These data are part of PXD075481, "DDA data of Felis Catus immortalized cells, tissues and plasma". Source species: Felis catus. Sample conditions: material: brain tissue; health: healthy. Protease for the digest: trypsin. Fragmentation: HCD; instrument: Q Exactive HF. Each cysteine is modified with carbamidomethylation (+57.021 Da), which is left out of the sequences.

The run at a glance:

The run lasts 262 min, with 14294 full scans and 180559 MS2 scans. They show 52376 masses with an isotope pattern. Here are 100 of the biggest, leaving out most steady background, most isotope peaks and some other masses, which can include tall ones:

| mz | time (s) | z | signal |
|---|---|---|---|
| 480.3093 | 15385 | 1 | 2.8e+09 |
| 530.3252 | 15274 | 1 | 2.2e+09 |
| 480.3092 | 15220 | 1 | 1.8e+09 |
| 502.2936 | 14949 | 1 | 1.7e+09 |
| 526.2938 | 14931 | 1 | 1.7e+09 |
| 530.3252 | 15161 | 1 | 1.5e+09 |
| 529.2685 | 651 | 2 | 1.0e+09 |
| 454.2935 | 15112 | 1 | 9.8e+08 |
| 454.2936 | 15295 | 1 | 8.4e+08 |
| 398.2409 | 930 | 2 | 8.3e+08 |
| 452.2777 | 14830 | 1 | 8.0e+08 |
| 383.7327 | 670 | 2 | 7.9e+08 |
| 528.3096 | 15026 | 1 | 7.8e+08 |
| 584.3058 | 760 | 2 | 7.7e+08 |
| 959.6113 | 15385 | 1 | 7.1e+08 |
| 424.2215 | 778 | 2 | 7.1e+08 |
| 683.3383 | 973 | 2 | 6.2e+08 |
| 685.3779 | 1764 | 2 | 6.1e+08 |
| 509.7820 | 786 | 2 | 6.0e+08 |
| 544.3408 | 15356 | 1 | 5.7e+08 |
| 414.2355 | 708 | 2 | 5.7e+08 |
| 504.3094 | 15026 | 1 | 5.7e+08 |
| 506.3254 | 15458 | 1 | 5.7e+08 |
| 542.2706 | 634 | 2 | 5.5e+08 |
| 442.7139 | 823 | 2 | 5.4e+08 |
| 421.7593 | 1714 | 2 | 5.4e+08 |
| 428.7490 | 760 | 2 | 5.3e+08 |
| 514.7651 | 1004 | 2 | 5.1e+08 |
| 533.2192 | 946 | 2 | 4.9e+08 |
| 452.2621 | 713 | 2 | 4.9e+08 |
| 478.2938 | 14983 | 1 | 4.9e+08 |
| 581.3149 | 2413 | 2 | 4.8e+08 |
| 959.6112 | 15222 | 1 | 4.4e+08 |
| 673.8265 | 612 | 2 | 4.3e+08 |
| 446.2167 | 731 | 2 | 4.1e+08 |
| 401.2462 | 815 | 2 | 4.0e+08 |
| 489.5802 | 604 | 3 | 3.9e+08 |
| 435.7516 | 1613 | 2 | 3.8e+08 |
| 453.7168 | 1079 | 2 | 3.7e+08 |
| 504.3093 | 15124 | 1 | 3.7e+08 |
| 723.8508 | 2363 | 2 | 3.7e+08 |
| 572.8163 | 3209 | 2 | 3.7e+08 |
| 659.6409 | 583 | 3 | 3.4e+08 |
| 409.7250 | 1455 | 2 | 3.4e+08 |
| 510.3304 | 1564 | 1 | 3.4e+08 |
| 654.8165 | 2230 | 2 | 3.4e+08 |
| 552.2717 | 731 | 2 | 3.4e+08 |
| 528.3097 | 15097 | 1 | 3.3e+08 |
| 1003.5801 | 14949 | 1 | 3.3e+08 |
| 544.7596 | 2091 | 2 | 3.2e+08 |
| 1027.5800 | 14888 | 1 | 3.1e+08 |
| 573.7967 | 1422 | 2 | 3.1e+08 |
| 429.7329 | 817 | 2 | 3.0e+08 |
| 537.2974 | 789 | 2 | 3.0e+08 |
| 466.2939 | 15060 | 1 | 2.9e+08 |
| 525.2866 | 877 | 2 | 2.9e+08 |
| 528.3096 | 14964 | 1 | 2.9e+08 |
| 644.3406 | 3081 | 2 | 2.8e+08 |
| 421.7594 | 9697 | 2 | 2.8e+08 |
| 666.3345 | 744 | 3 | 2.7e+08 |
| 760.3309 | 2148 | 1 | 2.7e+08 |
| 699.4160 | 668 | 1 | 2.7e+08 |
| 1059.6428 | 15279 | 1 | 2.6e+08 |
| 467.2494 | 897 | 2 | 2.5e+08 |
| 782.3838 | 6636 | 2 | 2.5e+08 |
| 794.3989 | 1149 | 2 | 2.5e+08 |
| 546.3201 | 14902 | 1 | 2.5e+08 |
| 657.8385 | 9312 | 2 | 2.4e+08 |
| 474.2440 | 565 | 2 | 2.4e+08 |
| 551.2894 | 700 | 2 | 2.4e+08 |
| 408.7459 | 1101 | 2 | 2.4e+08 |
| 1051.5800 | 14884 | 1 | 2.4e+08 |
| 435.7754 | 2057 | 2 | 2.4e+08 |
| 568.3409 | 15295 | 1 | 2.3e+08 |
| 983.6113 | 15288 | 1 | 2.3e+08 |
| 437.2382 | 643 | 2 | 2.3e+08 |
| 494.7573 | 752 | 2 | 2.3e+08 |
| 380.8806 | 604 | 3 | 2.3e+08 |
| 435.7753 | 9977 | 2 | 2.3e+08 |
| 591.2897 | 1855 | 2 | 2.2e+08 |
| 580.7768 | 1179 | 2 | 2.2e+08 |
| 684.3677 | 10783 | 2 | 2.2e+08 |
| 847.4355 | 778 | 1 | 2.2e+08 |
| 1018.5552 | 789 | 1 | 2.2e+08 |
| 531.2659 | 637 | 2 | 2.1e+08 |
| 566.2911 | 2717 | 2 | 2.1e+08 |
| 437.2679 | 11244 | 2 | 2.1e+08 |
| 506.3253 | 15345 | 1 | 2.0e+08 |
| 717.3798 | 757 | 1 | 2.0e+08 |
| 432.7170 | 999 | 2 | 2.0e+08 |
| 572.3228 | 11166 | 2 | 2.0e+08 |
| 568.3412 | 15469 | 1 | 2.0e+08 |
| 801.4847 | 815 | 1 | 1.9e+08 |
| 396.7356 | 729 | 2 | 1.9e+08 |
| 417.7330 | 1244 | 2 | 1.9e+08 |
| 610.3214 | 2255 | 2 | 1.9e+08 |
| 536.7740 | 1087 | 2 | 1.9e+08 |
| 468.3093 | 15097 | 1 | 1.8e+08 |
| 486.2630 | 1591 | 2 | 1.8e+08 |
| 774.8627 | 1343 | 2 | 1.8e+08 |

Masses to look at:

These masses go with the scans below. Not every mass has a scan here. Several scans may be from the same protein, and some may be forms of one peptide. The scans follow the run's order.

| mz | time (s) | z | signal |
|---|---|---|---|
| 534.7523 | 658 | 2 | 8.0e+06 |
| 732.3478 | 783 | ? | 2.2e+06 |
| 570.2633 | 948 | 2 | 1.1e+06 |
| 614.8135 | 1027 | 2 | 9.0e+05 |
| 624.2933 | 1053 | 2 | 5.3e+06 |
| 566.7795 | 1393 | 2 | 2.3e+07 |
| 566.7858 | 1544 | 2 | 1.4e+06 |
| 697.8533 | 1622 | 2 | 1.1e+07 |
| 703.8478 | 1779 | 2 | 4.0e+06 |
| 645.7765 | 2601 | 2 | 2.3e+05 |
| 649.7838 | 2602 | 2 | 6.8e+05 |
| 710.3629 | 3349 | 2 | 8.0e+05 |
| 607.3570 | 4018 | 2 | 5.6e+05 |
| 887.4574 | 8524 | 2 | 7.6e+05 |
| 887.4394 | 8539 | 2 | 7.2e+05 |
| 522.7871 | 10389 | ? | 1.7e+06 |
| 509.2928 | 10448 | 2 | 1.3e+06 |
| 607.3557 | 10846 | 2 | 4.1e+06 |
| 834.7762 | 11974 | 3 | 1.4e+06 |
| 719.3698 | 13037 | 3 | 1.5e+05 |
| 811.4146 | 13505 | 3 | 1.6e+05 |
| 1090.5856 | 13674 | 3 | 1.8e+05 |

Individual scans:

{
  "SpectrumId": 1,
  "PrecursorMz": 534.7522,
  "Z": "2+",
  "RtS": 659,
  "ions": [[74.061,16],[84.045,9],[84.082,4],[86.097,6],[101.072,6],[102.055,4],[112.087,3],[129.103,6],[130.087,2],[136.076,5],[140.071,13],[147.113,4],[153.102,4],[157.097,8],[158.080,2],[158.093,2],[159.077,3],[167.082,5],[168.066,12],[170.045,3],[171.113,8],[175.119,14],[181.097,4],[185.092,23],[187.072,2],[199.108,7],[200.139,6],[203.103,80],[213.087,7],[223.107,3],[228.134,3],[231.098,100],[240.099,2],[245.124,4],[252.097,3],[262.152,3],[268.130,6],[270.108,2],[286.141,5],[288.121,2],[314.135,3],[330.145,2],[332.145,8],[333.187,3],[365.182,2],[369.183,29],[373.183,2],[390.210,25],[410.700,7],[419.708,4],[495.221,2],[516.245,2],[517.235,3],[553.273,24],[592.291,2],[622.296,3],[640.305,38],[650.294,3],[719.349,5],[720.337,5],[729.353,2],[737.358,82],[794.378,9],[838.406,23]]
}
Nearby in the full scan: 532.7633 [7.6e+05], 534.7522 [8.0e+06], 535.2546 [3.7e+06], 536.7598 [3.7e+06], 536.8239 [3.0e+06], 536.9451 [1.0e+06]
Annotated peaks: 175.119 is y1 | 262.152 is y2 | 333.187 is y3 | 390.210 is y4 | 553.273 is y5 | 640.305 is y6 | 737.358 is y7 | 369.183 is y7(2+) | 838.406 is y8 | 419.708 is y8(2+) | 231.098 is b2 | 332.145 is b3 | 158.093 is y1-NH3 | 245.124 is y2-NH3 | 373.183 is y4-NH3 | 622.296 is y6-H2O | 719.349 is y7-H2O | 720.337 is y7-NH3 | 410.700 is y8-H2O(2+) | 213.087 is b2-H2O | 314.135 is b3-H2O | 74.061 is a1 | 203.103 is a2 | 157.097 is internal PS-CO | 159.077 is internal AS | 167.082 is internal PS-H2O | 171.113 is internal TP-CO | 181.097 is internal TP-H2O | 185.092 is internal PS | 199.108 is internal TP | 268.130 is internal TPS-H2O | 286.141 is internal TPS | 84.045 is immonium E-H2O | 102.055 is immonium E | 112.087 is immonium R-NH3 | 136.076 is immonium Y
Match: TETPSYGASR (very high)

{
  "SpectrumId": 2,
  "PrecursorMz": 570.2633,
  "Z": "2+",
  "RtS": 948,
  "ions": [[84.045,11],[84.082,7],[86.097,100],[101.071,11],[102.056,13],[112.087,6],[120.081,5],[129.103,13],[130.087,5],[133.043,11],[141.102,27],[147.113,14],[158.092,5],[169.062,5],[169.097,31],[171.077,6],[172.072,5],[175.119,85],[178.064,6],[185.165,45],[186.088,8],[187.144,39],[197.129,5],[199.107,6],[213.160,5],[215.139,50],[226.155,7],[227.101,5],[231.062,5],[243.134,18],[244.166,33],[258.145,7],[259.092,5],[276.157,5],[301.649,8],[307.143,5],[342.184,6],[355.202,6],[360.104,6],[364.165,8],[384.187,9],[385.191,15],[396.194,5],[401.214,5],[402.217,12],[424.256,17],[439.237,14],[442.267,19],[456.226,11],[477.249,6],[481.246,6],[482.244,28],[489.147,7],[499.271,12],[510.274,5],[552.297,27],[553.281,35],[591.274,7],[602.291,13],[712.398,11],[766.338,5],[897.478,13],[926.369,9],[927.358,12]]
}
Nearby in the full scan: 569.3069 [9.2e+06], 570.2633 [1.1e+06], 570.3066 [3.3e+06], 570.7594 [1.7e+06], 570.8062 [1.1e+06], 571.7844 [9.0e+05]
Annotated peaks: 147.113 is y1 | 276.157 is y2 | 927.358 is y7 | 213.160 is b2 | 129.103 is y1-H2O | 130.087 is y1-NH3 | 258.145 is y2-H2O | 185.165 is a2 | 360.104 is internal DDE | 489.147 is internal DDEE | 84.045 is immonium E-H2O | 84.082 is immonium K-NH3 | 86.097 is immonium L/I | 102.056 is immonium E
Match: VIDDEEYEK (very low); else IVDDEEYEK (very low)
Apparently also in the isolation window: TLCSSDLGCK/2 at m/z 570.76, with 215.139 is b2 | 307.143 is y2 | 364.165 is y3 | 477.249 is y4 | 766.338 is y7 | 926.369 is y8

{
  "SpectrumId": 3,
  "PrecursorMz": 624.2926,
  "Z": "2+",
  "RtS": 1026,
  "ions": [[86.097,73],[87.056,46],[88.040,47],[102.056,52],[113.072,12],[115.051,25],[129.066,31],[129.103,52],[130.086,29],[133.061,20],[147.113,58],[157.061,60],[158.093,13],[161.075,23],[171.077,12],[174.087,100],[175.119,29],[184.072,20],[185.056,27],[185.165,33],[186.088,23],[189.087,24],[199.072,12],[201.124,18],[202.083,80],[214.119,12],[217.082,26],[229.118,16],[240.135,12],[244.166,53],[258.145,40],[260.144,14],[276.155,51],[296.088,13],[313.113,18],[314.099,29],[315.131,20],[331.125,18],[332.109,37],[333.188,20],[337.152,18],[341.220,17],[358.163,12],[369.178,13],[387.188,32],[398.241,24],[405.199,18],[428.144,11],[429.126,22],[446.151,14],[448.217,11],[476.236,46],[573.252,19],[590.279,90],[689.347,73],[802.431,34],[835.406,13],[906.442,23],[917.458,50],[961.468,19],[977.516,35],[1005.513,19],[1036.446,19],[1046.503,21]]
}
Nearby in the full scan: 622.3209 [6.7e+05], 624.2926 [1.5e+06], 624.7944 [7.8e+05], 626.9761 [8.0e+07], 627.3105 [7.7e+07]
Annotated peaks: 147.113 is y1 | 276.155 is y2 | 405.199 is y3 | 476.236 is y4 | 590.279 is y5 | 689.347 is y6 | 802.431 is y7 | 917.458 is y8 | 1046.503 is y9 | 202.083 is b2 | 331.125 is b3 | 446.151 is b4 | 129.103 is y1-H2O | 130.086 is y1-NH3 | 258.145 is y2-H2O | 387.188 is y3-H2O | 573.252 is y5-NH3 | 184.072 is b2-H2O | 185.056 is b2-NH3 | 313.113 is b3-H2O | 314.099 is b3-NH3 | 428.144 is b4-H2O | 429.126 is b4-NH3 | 87.056 is a1 | 174.087 is a2 | 158.093 is internal NA-CO | 186.088 is internal NA | 189.087 is internal SE-CO | 199.072 is internal SE-H2O | 201.124 is internal DL-CO | 214.119 is internal VN | 217.082 is internal SE | 229.118 is internal DL | 315.131 is internal NAE | 332.109 is internal SED | 358.163 is internal EDL | 398.241 is internal LVNA | 86.097 is immonium L/I | 88.040 is immonium D | 102.056 is immonium E
Match: NSEDLVNAEEK (very high)

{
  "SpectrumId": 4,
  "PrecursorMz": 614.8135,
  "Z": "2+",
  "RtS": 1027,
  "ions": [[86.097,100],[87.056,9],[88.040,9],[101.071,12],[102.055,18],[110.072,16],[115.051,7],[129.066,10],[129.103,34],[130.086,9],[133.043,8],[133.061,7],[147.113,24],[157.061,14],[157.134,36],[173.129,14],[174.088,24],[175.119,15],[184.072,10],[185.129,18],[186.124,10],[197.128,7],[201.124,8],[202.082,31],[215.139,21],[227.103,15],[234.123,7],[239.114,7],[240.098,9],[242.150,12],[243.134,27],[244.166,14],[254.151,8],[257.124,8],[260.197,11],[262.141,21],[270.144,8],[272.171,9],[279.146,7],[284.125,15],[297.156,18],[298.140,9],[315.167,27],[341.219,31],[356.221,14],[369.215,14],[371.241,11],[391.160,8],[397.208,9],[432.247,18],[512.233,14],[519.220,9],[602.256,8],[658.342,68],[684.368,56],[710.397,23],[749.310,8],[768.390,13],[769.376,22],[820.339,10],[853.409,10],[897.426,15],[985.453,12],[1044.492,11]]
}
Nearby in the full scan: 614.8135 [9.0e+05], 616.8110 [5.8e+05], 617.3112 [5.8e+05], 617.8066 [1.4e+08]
Annotated peaks: 147.113 is y1 | 262.141 is y2 | 432.247 is y4 | 658.342 is y6 | 202.082 is b2 | 315.167 is b3 | 129.103 is y1-H2O | 130.086 is y1-NH3 | 768.390 is y7-H2O | 769.376 is y7-NH3 | 897.426 is y8-NH3 | 184.072 is b2-H2O | 297.156 is b3-H2O | 298.140 is b3-NH3 | 87.056 is a1 | 174.088 is a2 | 284.125 is internal PEG | 397.208 is internal PEGI | 512.233 is internal PEGID | 86.097 is immonium L/I | 88.040 is immonium D | 101.071 is immonium Q | 102.055 is immonium E
Match: NSLQQPEGIDK (very high)

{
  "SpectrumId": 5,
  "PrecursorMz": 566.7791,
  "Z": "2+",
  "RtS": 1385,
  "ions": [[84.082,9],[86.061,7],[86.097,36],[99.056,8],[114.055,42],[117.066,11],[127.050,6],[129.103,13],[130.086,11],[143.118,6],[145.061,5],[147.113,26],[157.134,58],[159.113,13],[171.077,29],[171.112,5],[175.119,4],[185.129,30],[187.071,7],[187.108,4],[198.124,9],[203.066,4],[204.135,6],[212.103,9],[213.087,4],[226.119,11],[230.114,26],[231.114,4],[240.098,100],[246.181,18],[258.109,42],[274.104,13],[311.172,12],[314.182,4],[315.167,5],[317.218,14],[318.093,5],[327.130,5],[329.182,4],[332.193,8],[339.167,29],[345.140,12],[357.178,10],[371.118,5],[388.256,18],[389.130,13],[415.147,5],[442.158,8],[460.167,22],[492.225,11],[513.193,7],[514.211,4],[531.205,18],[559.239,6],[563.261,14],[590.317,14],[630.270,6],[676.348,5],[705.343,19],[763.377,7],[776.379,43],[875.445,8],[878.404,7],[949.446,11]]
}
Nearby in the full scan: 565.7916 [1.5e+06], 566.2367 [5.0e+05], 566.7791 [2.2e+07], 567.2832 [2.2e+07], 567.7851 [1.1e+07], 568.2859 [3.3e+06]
Annotated peaks: 147.113 is y1 | 246.181 is y2 | 317.218 is y3 | 388.256 is y4 | 590.317 is y6 | 705.343 is y7 | 776.379 is y8 | 875.445 is y9 | 114.055 is b1 | 171.077 is b2 | 258.109 is b3 | 357.178 is b4 | 630.270 is b7 | 129.103 is y1-H2O | 130.086 is y1-NH3 | 240.098 is b3-H2O | 339.167 is b4-H2O | 86.061 is a1 | 230.114 is a3 | 329.182 is a4 | 117.066 is internal GS-CO | 127.050 is internal GS-H2O | 143.118 is internal VA-CO | 145.061 is internal GS | 159.113 is internal SV-CO | 171.112 is internal VA | 187.071 is internal AD | 187.108 is internal SV | 203.066 is internal DS | 274.104 is internal ADS | 315.167 is internal GSVA | 318.093 is internal DSD | 345.140 is internal SDAA | 389.130 is internal ADSD | 84.082 is immonium K-NH3
Match: (ac)-AGSVADSDAAVK (very high)

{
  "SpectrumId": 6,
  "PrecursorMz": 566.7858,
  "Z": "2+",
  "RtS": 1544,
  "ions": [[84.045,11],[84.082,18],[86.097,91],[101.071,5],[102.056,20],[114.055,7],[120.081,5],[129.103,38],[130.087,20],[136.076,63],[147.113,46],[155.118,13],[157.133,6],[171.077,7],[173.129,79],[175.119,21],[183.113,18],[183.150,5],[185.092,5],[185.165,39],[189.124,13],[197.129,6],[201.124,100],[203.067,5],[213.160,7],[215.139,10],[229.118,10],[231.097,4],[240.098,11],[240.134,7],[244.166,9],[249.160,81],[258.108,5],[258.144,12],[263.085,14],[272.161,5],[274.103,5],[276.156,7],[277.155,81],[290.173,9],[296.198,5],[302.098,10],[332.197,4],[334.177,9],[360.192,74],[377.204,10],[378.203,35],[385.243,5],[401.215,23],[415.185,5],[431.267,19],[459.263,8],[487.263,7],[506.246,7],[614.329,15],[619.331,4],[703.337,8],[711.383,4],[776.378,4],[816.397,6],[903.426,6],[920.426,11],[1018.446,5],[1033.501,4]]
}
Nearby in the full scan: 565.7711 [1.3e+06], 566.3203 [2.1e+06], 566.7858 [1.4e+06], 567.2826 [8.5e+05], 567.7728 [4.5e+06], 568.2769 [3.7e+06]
Same precursor as scan 5, but 3 min later. Recurring here: that scan's b1, b2, b3, y1 and y8.
Annotated peaks: 147.113 is y1 | 776.378 is y8 | 114.055 is b1 | 171.077 is b2 | 258.108 is b3 | 129.103 is y1-H2O | 130.087 is y1-NH3 | 240.098 is b3-H2O | 84.082 is immonium K-NH3
Match: (ac)-AGSVADSDAAVK (high)

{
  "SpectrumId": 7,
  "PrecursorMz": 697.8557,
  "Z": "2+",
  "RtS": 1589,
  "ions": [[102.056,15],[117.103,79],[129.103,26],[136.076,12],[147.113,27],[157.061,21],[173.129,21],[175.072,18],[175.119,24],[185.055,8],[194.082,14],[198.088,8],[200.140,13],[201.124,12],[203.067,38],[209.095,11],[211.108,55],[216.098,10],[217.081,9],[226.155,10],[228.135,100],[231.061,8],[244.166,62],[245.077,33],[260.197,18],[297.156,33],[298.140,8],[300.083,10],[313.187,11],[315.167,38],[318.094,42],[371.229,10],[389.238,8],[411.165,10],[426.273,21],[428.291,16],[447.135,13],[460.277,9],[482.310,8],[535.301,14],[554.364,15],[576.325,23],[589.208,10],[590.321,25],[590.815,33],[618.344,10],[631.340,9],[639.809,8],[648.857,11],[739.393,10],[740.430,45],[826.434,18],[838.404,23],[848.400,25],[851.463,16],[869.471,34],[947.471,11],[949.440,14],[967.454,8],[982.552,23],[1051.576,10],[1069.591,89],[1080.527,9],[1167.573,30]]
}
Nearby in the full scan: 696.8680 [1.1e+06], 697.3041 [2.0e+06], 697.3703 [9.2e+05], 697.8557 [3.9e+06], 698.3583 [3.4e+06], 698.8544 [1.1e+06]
Annotated peaks: 147.113 is y1 | 244.166 is y2 | 1167.573 is y10 | 228.135 is b2 | 315.167 is b3 | 129.103 is y1-H2O | 226.155 is y2-H2O | 211.108 is b2-NH3 | 297.156 is b3-H2O | 298.140 is b3-NH3 | 200.140 is a2 | 102.056 is immonium E
Match: NISEQWPPQAPK (moderate)
Apparently also in the isolation window: SDDEVDDSAAELK/2 at m/z 697.30, with 203.067 is b2 | 260.197 is y2 | 318.094 is b3 | 389.238 is y3 | 447.135 is b4 | 460.277 is y4 | 618.344 is y6 | 848.400 is y8 | 947.471 is y9

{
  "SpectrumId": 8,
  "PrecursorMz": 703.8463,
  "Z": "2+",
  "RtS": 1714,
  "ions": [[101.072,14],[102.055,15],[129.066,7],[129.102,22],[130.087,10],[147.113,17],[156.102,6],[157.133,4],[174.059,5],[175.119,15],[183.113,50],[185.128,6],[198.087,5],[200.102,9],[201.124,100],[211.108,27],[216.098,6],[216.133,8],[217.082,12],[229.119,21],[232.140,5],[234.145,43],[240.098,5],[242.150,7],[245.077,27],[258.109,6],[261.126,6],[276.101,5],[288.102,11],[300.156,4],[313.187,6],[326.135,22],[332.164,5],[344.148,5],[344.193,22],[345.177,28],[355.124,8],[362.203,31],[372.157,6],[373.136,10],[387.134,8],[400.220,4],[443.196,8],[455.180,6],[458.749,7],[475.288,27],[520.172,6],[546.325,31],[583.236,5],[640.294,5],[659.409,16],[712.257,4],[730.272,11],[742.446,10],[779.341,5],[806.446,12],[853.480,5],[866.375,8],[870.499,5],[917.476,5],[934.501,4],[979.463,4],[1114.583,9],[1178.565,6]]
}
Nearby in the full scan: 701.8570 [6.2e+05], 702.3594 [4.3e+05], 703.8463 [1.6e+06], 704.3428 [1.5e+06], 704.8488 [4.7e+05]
Annotated peaks: 147.113 is y1 | 779.341 is y7 | 866.375 is y8 | 979.463 is y9 | 1178.565 is y11 | 229.119 is b2 | 300.156 is b3 | 129.102 is y1-H2O | 130.087 is y1-NH3 | 211.108 is b2-H2O | 201.124 is a2 | 313.187 is internal IAQ | 400.220 is internal AQLS | 101.072 is immonium Q | 102.055 is immonium E
Match: DIAQLSGTSEEEK (very high)

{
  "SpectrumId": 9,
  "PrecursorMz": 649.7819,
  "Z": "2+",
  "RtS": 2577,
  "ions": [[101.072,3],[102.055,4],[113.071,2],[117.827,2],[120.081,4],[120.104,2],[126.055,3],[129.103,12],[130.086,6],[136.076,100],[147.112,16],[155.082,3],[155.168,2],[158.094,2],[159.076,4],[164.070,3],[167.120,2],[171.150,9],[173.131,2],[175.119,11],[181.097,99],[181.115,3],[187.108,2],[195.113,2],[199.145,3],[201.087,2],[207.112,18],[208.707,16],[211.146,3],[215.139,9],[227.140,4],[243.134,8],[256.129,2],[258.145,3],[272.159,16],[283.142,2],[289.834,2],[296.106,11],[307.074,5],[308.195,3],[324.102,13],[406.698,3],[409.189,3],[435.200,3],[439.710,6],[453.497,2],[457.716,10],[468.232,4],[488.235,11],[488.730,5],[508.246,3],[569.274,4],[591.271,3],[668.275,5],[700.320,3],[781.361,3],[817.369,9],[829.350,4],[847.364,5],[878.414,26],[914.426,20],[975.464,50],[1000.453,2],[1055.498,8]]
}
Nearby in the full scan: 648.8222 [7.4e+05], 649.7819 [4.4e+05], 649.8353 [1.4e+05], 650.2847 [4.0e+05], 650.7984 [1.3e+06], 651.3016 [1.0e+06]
Annotated peaks: 147.112 is y1 | 508.246 is y4 | 668.275 is y5 | 781.361 is y6 | 878.414 is y7 | 439.710 is y7(2+) | 975.464 is y8 | 488.235 is y8(2+) | 324.102 is b2 | 129.103 is y1-H2O | 130.086 is y1-NH3 | 258.145 is y2-H2O | 296.106 is a2 | 167.120 is internal PP-CO | 195.113 is internal PP | 211.146 is internal PL | 308.195 is internal PPL | 468.232 is internal CPPL | 569.274 is internal PPLCT | 700.320 is internal PPLCTM | 102.055 is immonium E | 136.076 is immonium Y
Match: YCPPLCTMEK (very high)

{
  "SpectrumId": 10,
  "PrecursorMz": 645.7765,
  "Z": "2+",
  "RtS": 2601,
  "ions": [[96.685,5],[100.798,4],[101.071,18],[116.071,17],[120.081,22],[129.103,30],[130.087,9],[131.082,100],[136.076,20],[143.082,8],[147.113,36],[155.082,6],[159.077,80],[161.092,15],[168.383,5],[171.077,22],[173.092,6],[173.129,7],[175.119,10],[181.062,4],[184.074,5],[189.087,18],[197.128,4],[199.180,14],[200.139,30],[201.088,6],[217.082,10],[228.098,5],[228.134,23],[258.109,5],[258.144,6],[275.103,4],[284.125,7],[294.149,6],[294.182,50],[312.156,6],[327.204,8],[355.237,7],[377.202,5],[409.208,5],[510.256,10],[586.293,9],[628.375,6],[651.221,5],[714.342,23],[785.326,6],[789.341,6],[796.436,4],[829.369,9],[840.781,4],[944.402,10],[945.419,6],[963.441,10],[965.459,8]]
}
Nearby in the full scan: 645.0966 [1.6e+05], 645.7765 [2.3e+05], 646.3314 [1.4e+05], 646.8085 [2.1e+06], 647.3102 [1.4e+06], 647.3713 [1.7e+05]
Annotated peaks: 147.113 is y1 | 294.182 is y2 | 409.208 is y3 | 510.256 is y4 | 714.342 is y6 | 829.369 is y7 | 944.402 is y8 | 159.077 is b2 | 129.103 is y1-H2O | 130.087 is y1-NH3 | 228.098 is b3-H2O | 131.082 is a2 | 161.092 is internal ST-CO | 171.077 is internal ST-H2O | 189.087 is internal ST | 217.082 is internal TD | 120.081 is immonium F
Match: SASTDDGFTDFK (very high)

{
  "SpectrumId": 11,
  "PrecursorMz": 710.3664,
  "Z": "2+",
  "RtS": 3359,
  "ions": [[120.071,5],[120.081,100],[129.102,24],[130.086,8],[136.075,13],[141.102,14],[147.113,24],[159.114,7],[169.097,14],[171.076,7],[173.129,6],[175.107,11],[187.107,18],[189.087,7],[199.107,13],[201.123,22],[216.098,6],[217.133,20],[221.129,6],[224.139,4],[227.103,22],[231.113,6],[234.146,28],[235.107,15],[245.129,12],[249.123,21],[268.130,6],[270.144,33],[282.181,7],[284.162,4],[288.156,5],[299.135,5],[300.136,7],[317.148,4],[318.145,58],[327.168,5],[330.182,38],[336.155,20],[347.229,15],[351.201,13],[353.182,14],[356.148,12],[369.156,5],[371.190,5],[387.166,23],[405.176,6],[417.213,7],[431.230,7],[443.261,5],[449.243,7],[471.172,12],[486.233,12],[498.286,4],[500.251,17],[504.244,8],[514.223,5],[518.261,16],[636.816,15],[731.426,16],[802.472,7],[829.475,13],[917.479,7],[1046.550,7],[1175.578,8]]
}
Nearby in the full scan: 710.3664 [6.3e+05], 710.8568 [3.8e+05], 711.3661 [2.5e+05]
Annotated peaks: 147.113 is y1 | 234.146 is y2 | 347.229 is y3 | 731.426 is y7 | 802.472 is y8 | 917.479 is y9 | 1046.550 is y10 | 1175.578 is y11 | 636.816 is y12(2+) | 245.129 is b2 | 129.102 is y1-H2O | 130.086 is y1-NH3 | 217.133 is a2 | 270.144 is internal STV-H2O | 288.156 is internal STV | 356.148 is internal PEE | 471.172 is internal PEED | 120.081 is immonium F
Match: FPEEDAPSTVLSK (high)

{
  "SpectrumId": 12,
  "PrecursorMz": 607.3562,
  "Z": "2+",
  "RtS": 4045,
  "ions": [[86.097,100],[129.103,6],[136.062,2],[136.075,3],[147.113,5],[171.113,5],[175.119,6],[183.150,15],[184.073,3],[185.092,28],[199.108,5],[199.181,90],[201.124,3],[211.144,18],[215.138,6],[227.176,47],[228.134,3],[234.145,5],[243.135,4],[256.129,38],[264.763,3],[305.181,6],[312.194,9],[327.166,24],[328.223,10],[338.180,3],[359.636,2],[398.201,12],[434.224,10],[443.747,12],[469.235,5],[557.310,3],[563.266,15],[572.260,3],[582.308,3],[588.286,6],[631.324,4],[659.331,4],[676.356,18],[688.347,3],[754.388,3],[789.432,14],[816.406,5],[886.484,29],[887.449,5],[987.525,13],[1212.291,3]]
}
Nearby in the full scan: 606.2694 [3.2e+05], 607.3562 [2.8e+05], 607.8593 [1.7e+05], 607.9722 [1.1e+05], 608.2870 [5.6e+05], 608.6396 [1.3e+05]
Annotated peaks: 147.113 is y1 | 234.145 is y2 | 305.181 is y3 | 434.224 is y4 | 563.266 is y5 | 676.356 is y6 | 789.432 is y7 | 886.484 is y8 | 443.747 is y8(2+) | 987.525 is y9 | 227.176 is b2 | 328.223 is b3 | 129.103 is y1-H2O | 659.331 is y6-NH3 | 199.181 is a2 | 171.113 is internal TP-CO | 183.150 is internal PL-CO | 199.108 is internal TP | 211.144 is internal PL | 215.138 is internal IT | 243.135 is internal IE | 86.097 is immonium L/I
Match: IITPLIEEASK (very high)

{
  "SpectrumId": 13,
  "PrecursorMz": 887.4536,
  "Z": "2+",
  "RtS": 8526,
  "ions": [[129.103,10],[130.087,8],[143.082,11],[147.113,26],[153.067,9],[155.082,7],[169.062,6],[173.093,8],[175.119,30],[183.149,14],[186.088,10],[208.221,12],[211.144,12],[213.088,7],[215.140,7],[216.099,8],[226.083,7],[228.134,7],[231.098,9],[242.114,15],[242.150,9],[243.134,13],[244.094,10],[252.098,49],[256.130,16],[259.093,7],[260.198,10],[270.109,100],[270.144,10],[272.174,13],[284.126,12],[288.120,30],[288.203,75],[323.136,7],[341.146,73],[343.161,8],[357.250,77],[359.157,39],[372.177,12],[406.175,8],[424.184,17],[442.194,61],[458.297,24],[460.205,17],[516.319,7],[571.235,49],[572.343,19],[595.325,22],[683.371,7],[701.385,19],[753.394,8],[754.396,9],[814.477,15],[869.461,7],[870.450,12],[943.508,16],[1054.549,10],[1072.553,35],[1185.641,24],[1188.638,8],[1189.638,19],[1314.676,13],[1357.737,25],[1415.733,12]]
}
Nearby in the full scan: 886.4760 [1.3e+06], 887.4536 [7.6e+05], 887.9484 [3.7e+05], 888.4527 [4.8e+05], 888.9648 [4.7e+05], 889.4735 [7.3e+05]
Annotated peaks: 147.113 is y1 | 260.198 is y2 | 357.250 is y3 | 458.297 is y4 | 572.343 is y5 | 701.385 is y6 | 814.477 is y7 | 943.508 is y8 | 1072.553 is y9 | 1185.641 is y10 | 1314.676 is y11 | 1415.733 is y12 | 288.120 is b3 | 359.157 is b4 | 460.205 is b5 | 129.103 is y1-H2O | 130.087 is y1-NH3 | 683.371 is y6-H2O | 1054.549 is y9-H2O | 169.062 is b2-H2O | 270.109 is b3-H2O | 341.146 is b4-H2O | 442.194 is b5-H2O | 571.235 is b6-H2O | 155.082 is internal TA-H2O | 173.093 is internal TA | 183.149 is internal PL-CO | 211.144 is internal PL | 213.088 is internal TE-H2O | 215.140 is internal EI-CO | 216.099 is internal NT | 226.083 is internal EN-H2O | 231.098 is internal TE | 243.134 is internal EI | 244.094 is internal EN | 259.093 is internal EE | 372.177 is internal EIE
Match: (ac)-GSTATEIEELENTPLK (very high)

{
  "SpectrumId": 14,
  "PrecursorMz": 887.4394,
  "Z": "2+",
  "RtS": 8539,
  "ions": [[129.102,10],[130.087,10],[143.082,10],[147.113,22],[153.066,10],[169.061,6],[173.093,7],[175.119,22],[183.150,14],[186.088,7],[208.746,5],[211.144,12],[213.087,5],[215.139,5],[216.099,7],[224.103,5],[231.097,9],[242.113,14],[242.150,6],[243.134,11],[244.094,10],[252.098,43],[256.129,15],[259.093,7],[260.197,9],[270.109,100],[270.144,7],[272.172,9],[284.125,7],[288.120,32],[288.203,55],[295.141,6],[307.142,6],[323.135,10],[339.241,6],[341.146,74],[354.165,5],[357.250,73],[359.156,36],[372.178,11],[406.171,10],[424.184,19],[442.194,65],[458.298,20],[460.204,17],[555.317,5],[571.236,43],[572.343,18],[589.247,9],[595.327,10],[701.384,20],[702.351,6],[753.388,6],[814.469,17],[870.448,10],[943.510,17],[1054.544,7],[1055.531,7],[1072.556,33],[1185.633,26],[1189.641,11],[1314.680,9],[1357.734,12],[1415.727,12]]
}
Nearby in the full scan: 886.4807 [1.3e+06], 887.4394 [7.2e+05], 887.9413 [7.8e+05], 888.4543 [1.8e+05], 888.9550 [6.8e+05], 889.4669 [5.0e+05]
The same precursor as scan 13 and at about the same time. The peaks in common include that scan's y5, y6, y7, y8, y9, y10, y11 and y12.
Annotated peaks: 147.113 is y1 | 260.197 is y2 | 357.250 is y3 | 458.298 is y4 | 572.343 is y5 | 701.384 is y6 | 814.469 is y7 | 943.510 is y8 | 1072.556 is y9 | 1185.633 is y10 | 1314.680 is y11 | 1415.727 is y12 | 288.120 is b3 | 359.156 is b4 | 460.204 is b5 | 589.247 is b6 | 129.102 is y1-H2O | 130.087 is y1-NH3 | 339.241 is y3-H2O | 555.317 is y5-NH3 | 1054.544 is y9-H2O | 1055.531 is y9-NH3 | 169.061 is b2-H2O | 270.109 is b3-H2O | 341.146 is b4-H2O | 442.194 is b5-H2O | 571.236 is b6-H2O | 173.093 is internal TA | 183.150 is internal PL-CO | 211.144 is internal PL | 213.087 is internal TE-H2O | 215.139 is internal EI-CO | 216.099 is internal NT | 231.097 is internal TE | 243.134 is internal EI | 244.094 is internal EN | 259.093 is internal EE | 354.165 is internal EIE-H2O | 372.178 is internal EIE
Match: (ac)-GSTATEIEELENTPLK (very high)

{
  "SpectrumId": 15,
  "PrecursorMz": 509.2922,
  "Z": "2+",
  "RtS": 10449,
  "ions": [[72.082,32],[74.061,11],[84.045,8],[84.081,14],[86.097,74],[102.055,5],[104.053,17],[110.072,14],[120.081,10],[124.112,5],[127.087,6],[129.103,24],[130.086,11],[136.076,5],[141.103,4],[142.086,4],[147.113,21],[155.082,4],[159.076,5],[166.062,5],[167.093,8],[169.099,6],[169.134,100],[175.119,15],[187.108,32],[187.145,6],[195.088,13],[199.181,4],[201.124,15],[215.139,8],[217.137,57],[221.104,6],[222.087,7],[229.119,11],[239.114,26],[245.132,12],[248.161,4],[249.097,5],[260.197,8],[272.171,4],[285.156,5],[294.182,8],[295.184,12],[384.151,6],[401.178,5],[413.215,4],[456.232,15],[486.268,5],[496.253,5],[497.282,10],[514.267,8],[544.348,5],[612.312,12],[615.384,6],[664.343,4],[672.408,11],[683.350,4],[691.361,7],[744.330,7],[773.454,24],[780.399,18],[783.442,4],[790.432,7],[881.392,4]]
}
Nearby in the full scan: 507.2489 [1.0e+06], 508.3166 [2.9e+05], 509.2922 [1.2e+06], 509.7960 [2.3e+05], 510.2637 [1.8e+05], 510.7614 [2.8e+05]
Annotated peaks: 147.113 is y1 | 260.197 is y2 | 544.348 is y5 | 615.384 is y6 | 672.408 is y7 | 773.454 is y8 | 245.132 is b2 | 129.103 is y1-H2O | 130.086 is y1-NH3 | 456.232 is b5-H2O | 217.137 is a2 | 285.156 is internal GNI | 74.061 is immonium T | 84.081 is immonium K-NH3 | 86.097 is immonium L/I | 104.053 is immonium M
Match: LMTGAGNILK (very high)

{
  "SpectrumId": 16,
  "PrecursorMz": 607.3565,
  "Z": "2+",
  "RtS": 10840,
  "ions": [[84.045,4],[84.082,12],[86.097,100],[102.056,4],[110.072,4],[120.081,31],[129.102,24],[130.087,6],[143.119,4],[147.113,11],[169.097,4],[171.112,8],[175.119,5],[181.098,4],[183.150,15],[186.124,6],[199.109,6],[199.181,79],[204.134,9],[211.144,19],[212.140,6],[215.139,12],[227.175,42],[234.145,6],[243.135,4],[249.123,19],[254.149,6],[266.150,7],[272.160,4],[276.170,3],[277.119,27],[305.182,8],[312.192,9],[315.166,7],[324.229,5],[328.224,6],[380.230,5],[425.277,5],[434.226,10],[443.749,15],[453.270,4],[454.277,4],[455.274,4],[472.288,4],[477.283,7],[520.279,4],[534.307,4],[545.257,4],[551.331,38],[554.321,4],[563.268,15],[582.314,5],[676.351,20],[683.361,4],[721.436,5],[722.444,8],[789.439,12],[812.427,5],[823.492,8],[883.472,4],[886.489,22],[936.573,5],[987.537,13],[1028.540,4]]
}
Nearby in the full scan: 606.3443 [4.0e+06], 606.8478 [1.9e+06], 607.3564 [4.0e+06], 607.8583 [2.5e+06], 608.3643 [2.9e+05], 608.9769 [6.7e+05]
Same precursor as scan 12, but 113 min later. The peaks in common include scan 12's y3, y4, y5, y6, y7, y8, y8(2+) and y9.
Annotated peaks: 147.113 is y1 | 234.145 is y2 | 305.182 is y3 | 434.226 is y4 | 563.268 is y5 | 676.351 is y6 | 789.439 is y7 | 886.489 is y8 | 443.749 is y8(2+) | 987.537 is y9 | 227.175 is b2 | 328.224 is b3 | 425.277 is b4 | 129.102 is y1-H2O | 130.087 is y1-NH3 | 545.257 is y5-H2O | 199.181 is a2 | 171.112 is internal TP-CO | 181.098 is internal TP-H2O | 183.150 is internal PL-CO | 199.109 is internal TP | 211.144 is internal PL | 215.139 is internal IT | 243.135 is internal IE | 312.192 is internal ITP | 324.229 is internal PLI | 453.270 is internal PLIE | 582.314 is internal PLIEE | 84.045 is immonium E-H2O | 84.082 is immonium K-NH3 | 86.097 is immonium L/I | 102.056 is immonium E
Match: IITPLIEEASK (very high)

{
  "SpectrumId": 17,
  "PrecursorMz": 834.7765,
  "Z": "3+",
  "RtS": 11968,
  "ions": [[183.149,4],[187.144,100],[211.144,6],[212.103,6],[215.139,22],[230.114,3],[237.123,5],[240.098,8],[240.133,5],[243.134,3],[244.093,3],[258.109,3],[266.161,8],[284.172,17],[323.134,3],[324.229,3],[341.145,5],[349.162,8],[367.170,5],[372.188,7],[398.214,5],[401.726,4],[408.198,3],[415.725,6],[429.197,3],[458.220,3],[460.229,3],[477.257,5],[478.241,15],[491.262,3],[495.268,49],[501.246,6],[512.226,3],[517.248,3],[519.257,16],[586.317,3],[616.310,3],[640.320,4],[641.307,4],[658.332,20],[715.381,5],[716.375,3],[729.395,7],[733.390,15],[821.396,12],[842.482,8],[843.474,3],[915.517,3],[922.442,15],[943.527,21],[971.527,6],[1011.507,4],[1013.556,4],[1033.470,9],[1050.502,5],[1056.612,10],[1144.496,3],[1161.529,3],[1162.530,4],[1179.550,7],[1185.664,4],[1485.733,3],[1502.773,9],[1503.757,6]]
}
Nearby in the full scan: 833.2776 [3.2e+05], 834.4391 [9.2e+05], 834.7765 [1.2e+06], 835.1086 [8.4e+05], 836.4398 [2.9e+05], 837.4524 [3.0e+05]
Annotated peaks: 658.332 is y12(2+) | 943.527 is b9 | 729.395 is b14(2+) | 915.517 is a9
Match: SLSLGDKEISRSSPSPALEQPFR as its M+1 isotope (very low); else TLSNM(ox)GILPALEVILGMDDTQVR (very low); else YLFTFQGEKIESLRSSLQEAR (very low)

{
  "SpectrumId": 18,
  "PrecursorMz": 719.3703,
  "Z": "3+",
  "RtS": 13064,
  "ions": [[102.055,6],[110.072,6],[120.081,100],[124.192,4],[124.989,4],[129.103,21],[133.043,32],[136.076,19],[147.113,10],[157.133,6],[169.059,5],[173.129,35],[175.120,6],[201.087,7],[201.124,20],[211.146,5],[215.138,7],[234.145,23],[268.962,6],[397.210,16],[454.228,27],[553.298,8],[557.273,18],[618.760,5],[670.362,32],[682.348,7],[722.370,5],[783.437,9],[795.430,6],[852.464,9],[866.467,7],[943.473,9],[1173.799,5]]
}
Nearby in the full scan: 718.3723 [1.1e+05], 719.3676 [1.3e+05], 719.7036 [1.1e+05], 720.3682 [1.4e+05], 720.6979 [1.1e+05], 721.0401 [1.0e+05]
Annotated peaks: 147.113 is y1 | 234.145 is y2 | 397.210 is y3 | 454.228 is y4 | 553.298 is y5 | 682.348 is y6 | 795.430 is y7 | 866.467 is y8 | 211.146 is b2 | 557.273 is b5 | 670.362 is b6 | 783.437 is b7 | 943.473 is b8 | 129.103 is y1-H2O | 201.087 is internal AE | 102.055 is immonium E | 120.081 is immonium F | 133.043 is immonium C(cam) | 136.076 is immonium Y
Match: IPVSCLICFAEALEVGYSK (very high)

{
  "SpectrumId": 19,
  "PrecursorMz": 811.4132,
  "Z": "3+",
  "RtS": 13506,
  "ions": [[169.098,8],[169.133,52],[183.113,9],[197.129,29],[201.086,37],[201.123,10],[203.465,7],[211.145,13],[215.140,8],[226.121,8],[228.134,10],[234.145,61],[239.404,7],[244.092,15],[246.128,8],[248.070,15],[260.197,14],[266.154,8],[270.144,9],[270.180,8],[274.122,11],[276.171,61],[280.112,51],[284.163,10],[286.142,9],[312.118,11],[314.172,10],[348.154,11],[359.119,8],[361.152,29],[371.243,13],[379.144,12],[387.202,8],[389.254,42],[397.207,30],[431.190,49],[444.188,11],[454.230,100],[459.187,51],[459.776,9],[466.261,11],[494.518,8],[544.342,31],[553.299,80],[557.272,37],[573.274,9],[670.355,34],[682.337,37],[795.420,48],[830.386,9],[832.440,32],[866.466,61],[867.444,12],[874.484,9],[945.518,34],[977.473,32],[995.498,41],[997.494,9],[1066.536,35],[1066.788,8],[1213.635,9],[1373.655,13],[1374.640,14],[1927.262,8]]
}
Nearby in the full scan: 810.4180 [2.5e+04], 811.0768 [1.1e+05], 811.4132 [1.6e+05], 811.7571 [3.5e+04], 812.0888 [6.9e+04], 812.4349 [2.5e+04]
Annotated peaks: 234.145 is y2 | 397.207 is y3 | 454.230 is y4 | 553.299 is y5 | 682.337 is y6 | 795.420 is y7 | 866.466 is y8 | 995.498 is y9 | 1066.536 is y10 | 1373.655 is y12 | 276.171 is b2 | 389.254 is b3 | 832.440 is b7 | 945.518 is b8 | 371.243 is b3-H2O | 169.133 is internal PV-CO | 197.129 is internal PV | 201.086 is internal AE | 211.145 is internal IP | 246.128 is internal CL-CO | 248.070 is internal SC | 274.122 is internal CL | 284.163 is internal PVS | 314.172 is internal EAL | 348.154 is internal FAE | 361.152 is internal SCL | 379.144 is internal CFA | 444.188 is internal PVSC | 557.272 is internal PVSCL | 670.355 is internal PVSCLI
Match: FKIPVSCLICFAEALEVGYSK as its M+1 isotope (very high)

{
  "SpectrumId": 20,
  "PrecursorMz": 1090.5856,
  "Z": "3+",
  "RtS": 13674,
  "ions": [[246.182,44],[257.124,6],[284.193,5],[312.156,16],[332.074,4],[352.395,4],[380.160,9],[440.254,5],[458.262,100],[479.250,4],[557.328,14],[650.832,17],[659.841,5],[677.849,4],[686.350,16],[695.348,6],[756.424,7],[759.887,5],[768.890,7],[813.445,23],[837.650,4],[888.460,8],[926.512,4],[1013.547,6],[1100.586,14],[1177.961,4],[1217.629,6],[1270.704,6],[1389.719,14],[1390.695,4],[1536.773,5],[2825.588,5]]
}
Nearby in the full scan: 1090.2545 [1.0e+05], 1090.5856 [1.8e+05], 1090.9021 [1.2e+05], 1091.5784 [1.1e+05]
Annotated peaks: 246.182 is y2 | 458.262 is y4 | 557.328 is y5 | 756.424 is y7 | 813.445 is y8 | 1013.547 is y10 | 1100.586 is y11 | 1270.704 is y13 | 888.460 is b8 | 1217.629 is b11 | 659.841 is b12(2+) | 1389.719 is b13 | 695.348 is b13(2+) | 1536.773 is b14 | 768.890 is b14(2+) | 440.254 is y4-H2O | 312.156 is b6-NH3(2+) | 479.250 is b9-H2O(2+) | 650.832 is b12-H2O(2+) | 686.350 is b13-H2O(2+) | 759.887 is b14-H2O(2+) | 257.124 is internal GAQ
Match: ASLDRPFTSLETAFYSIVGLSSLGAQVPDVK as its M+1 isotope (high)

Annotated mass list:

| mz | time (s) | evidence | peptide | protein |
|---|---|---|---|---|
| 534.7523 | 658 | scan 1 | TETPSYGASR | a variant or close relative of PDE1A |
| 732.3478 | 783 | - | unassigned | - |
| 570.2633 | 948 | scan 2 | VIDDEEYEK (only a guess) | SLC8A1, if the peptide is right |
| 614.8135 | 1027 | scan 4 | NSLQQPEGIDK | PDE1A |
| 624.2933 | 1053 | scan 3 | NSEDLVNAEEK | PDE1A |
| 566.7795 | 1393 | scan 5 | (ac)-AGSVADSDAAVK | Galectin (A0ABI7ZK00) |
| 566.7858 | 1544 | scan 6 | (ac)-AGSVADSDAAVK | Galectin (A0ABI7ZK00) |
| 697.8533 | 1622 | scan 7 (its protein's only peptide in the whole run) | NISEQWPPQAPK (uncertain) | KIAA1522 (A0ABI8AMS8), if the peptide is right (rests on one peptide) |
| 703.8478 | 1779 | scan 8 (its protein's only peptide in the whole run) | DIAQLSGTSEEEK | RMDN1 (rests on one peptide) |
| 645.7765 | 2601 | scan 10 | SASTDDGFTDFK | DDX52 |
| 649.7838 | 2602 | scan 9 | YCPPLCTMEK | ACAD8 |
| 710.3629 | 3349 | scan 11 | FPEEDAPSTVLSK | RPN2 |
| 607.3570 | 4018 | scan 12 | IITPLIEEASK | PDE1A |
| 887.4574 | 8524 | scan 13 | (ac)-GSTATEIEELENTPLK | PDE1A |
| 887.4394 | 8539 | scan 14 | (ac)-GSTATEIEELENTPLK | PDE1A |
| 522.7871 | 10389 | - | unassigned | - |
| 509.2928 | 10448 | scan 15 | LMTGAGNILK | SLC8A1 |
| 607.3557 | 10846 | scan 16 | IITPLIEEASK | PDE1A |
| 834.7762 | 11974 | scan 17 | SLSLGDKEISRSSPSPALEQPFR as its M+1 isotope (only a guess) | DDX52, if the peptide is right |
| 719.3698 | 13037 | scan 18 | IPVSCLICFAEALEVGYSK | PDE1A |
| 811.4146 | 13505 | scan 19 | FKIPVSCLICFAEALEVGYSK as its M+1 isotope | PDE1A |
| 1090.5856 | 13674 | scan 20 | ASLDRPFTSLETAFYSIVGLSSLGAQVPDVK as its M+1 isotope | RPN2 |

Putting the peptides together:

- Scans 1, 3, 4, 12, 13, 14, 16, 18 and 19: 7 peptides of Phosphodiesterase (PDE1A, A0ABI7ZAR6) or of its close relatives.
- Scans 11 and 20: 2 peptides of Dolichyl-diphosphooligosaccharide--protein glycosyltransferase subunit 2 (RPN2, A0ABI8AH34). These scans cover residues 81-111 and 547-559 of its 673 residues.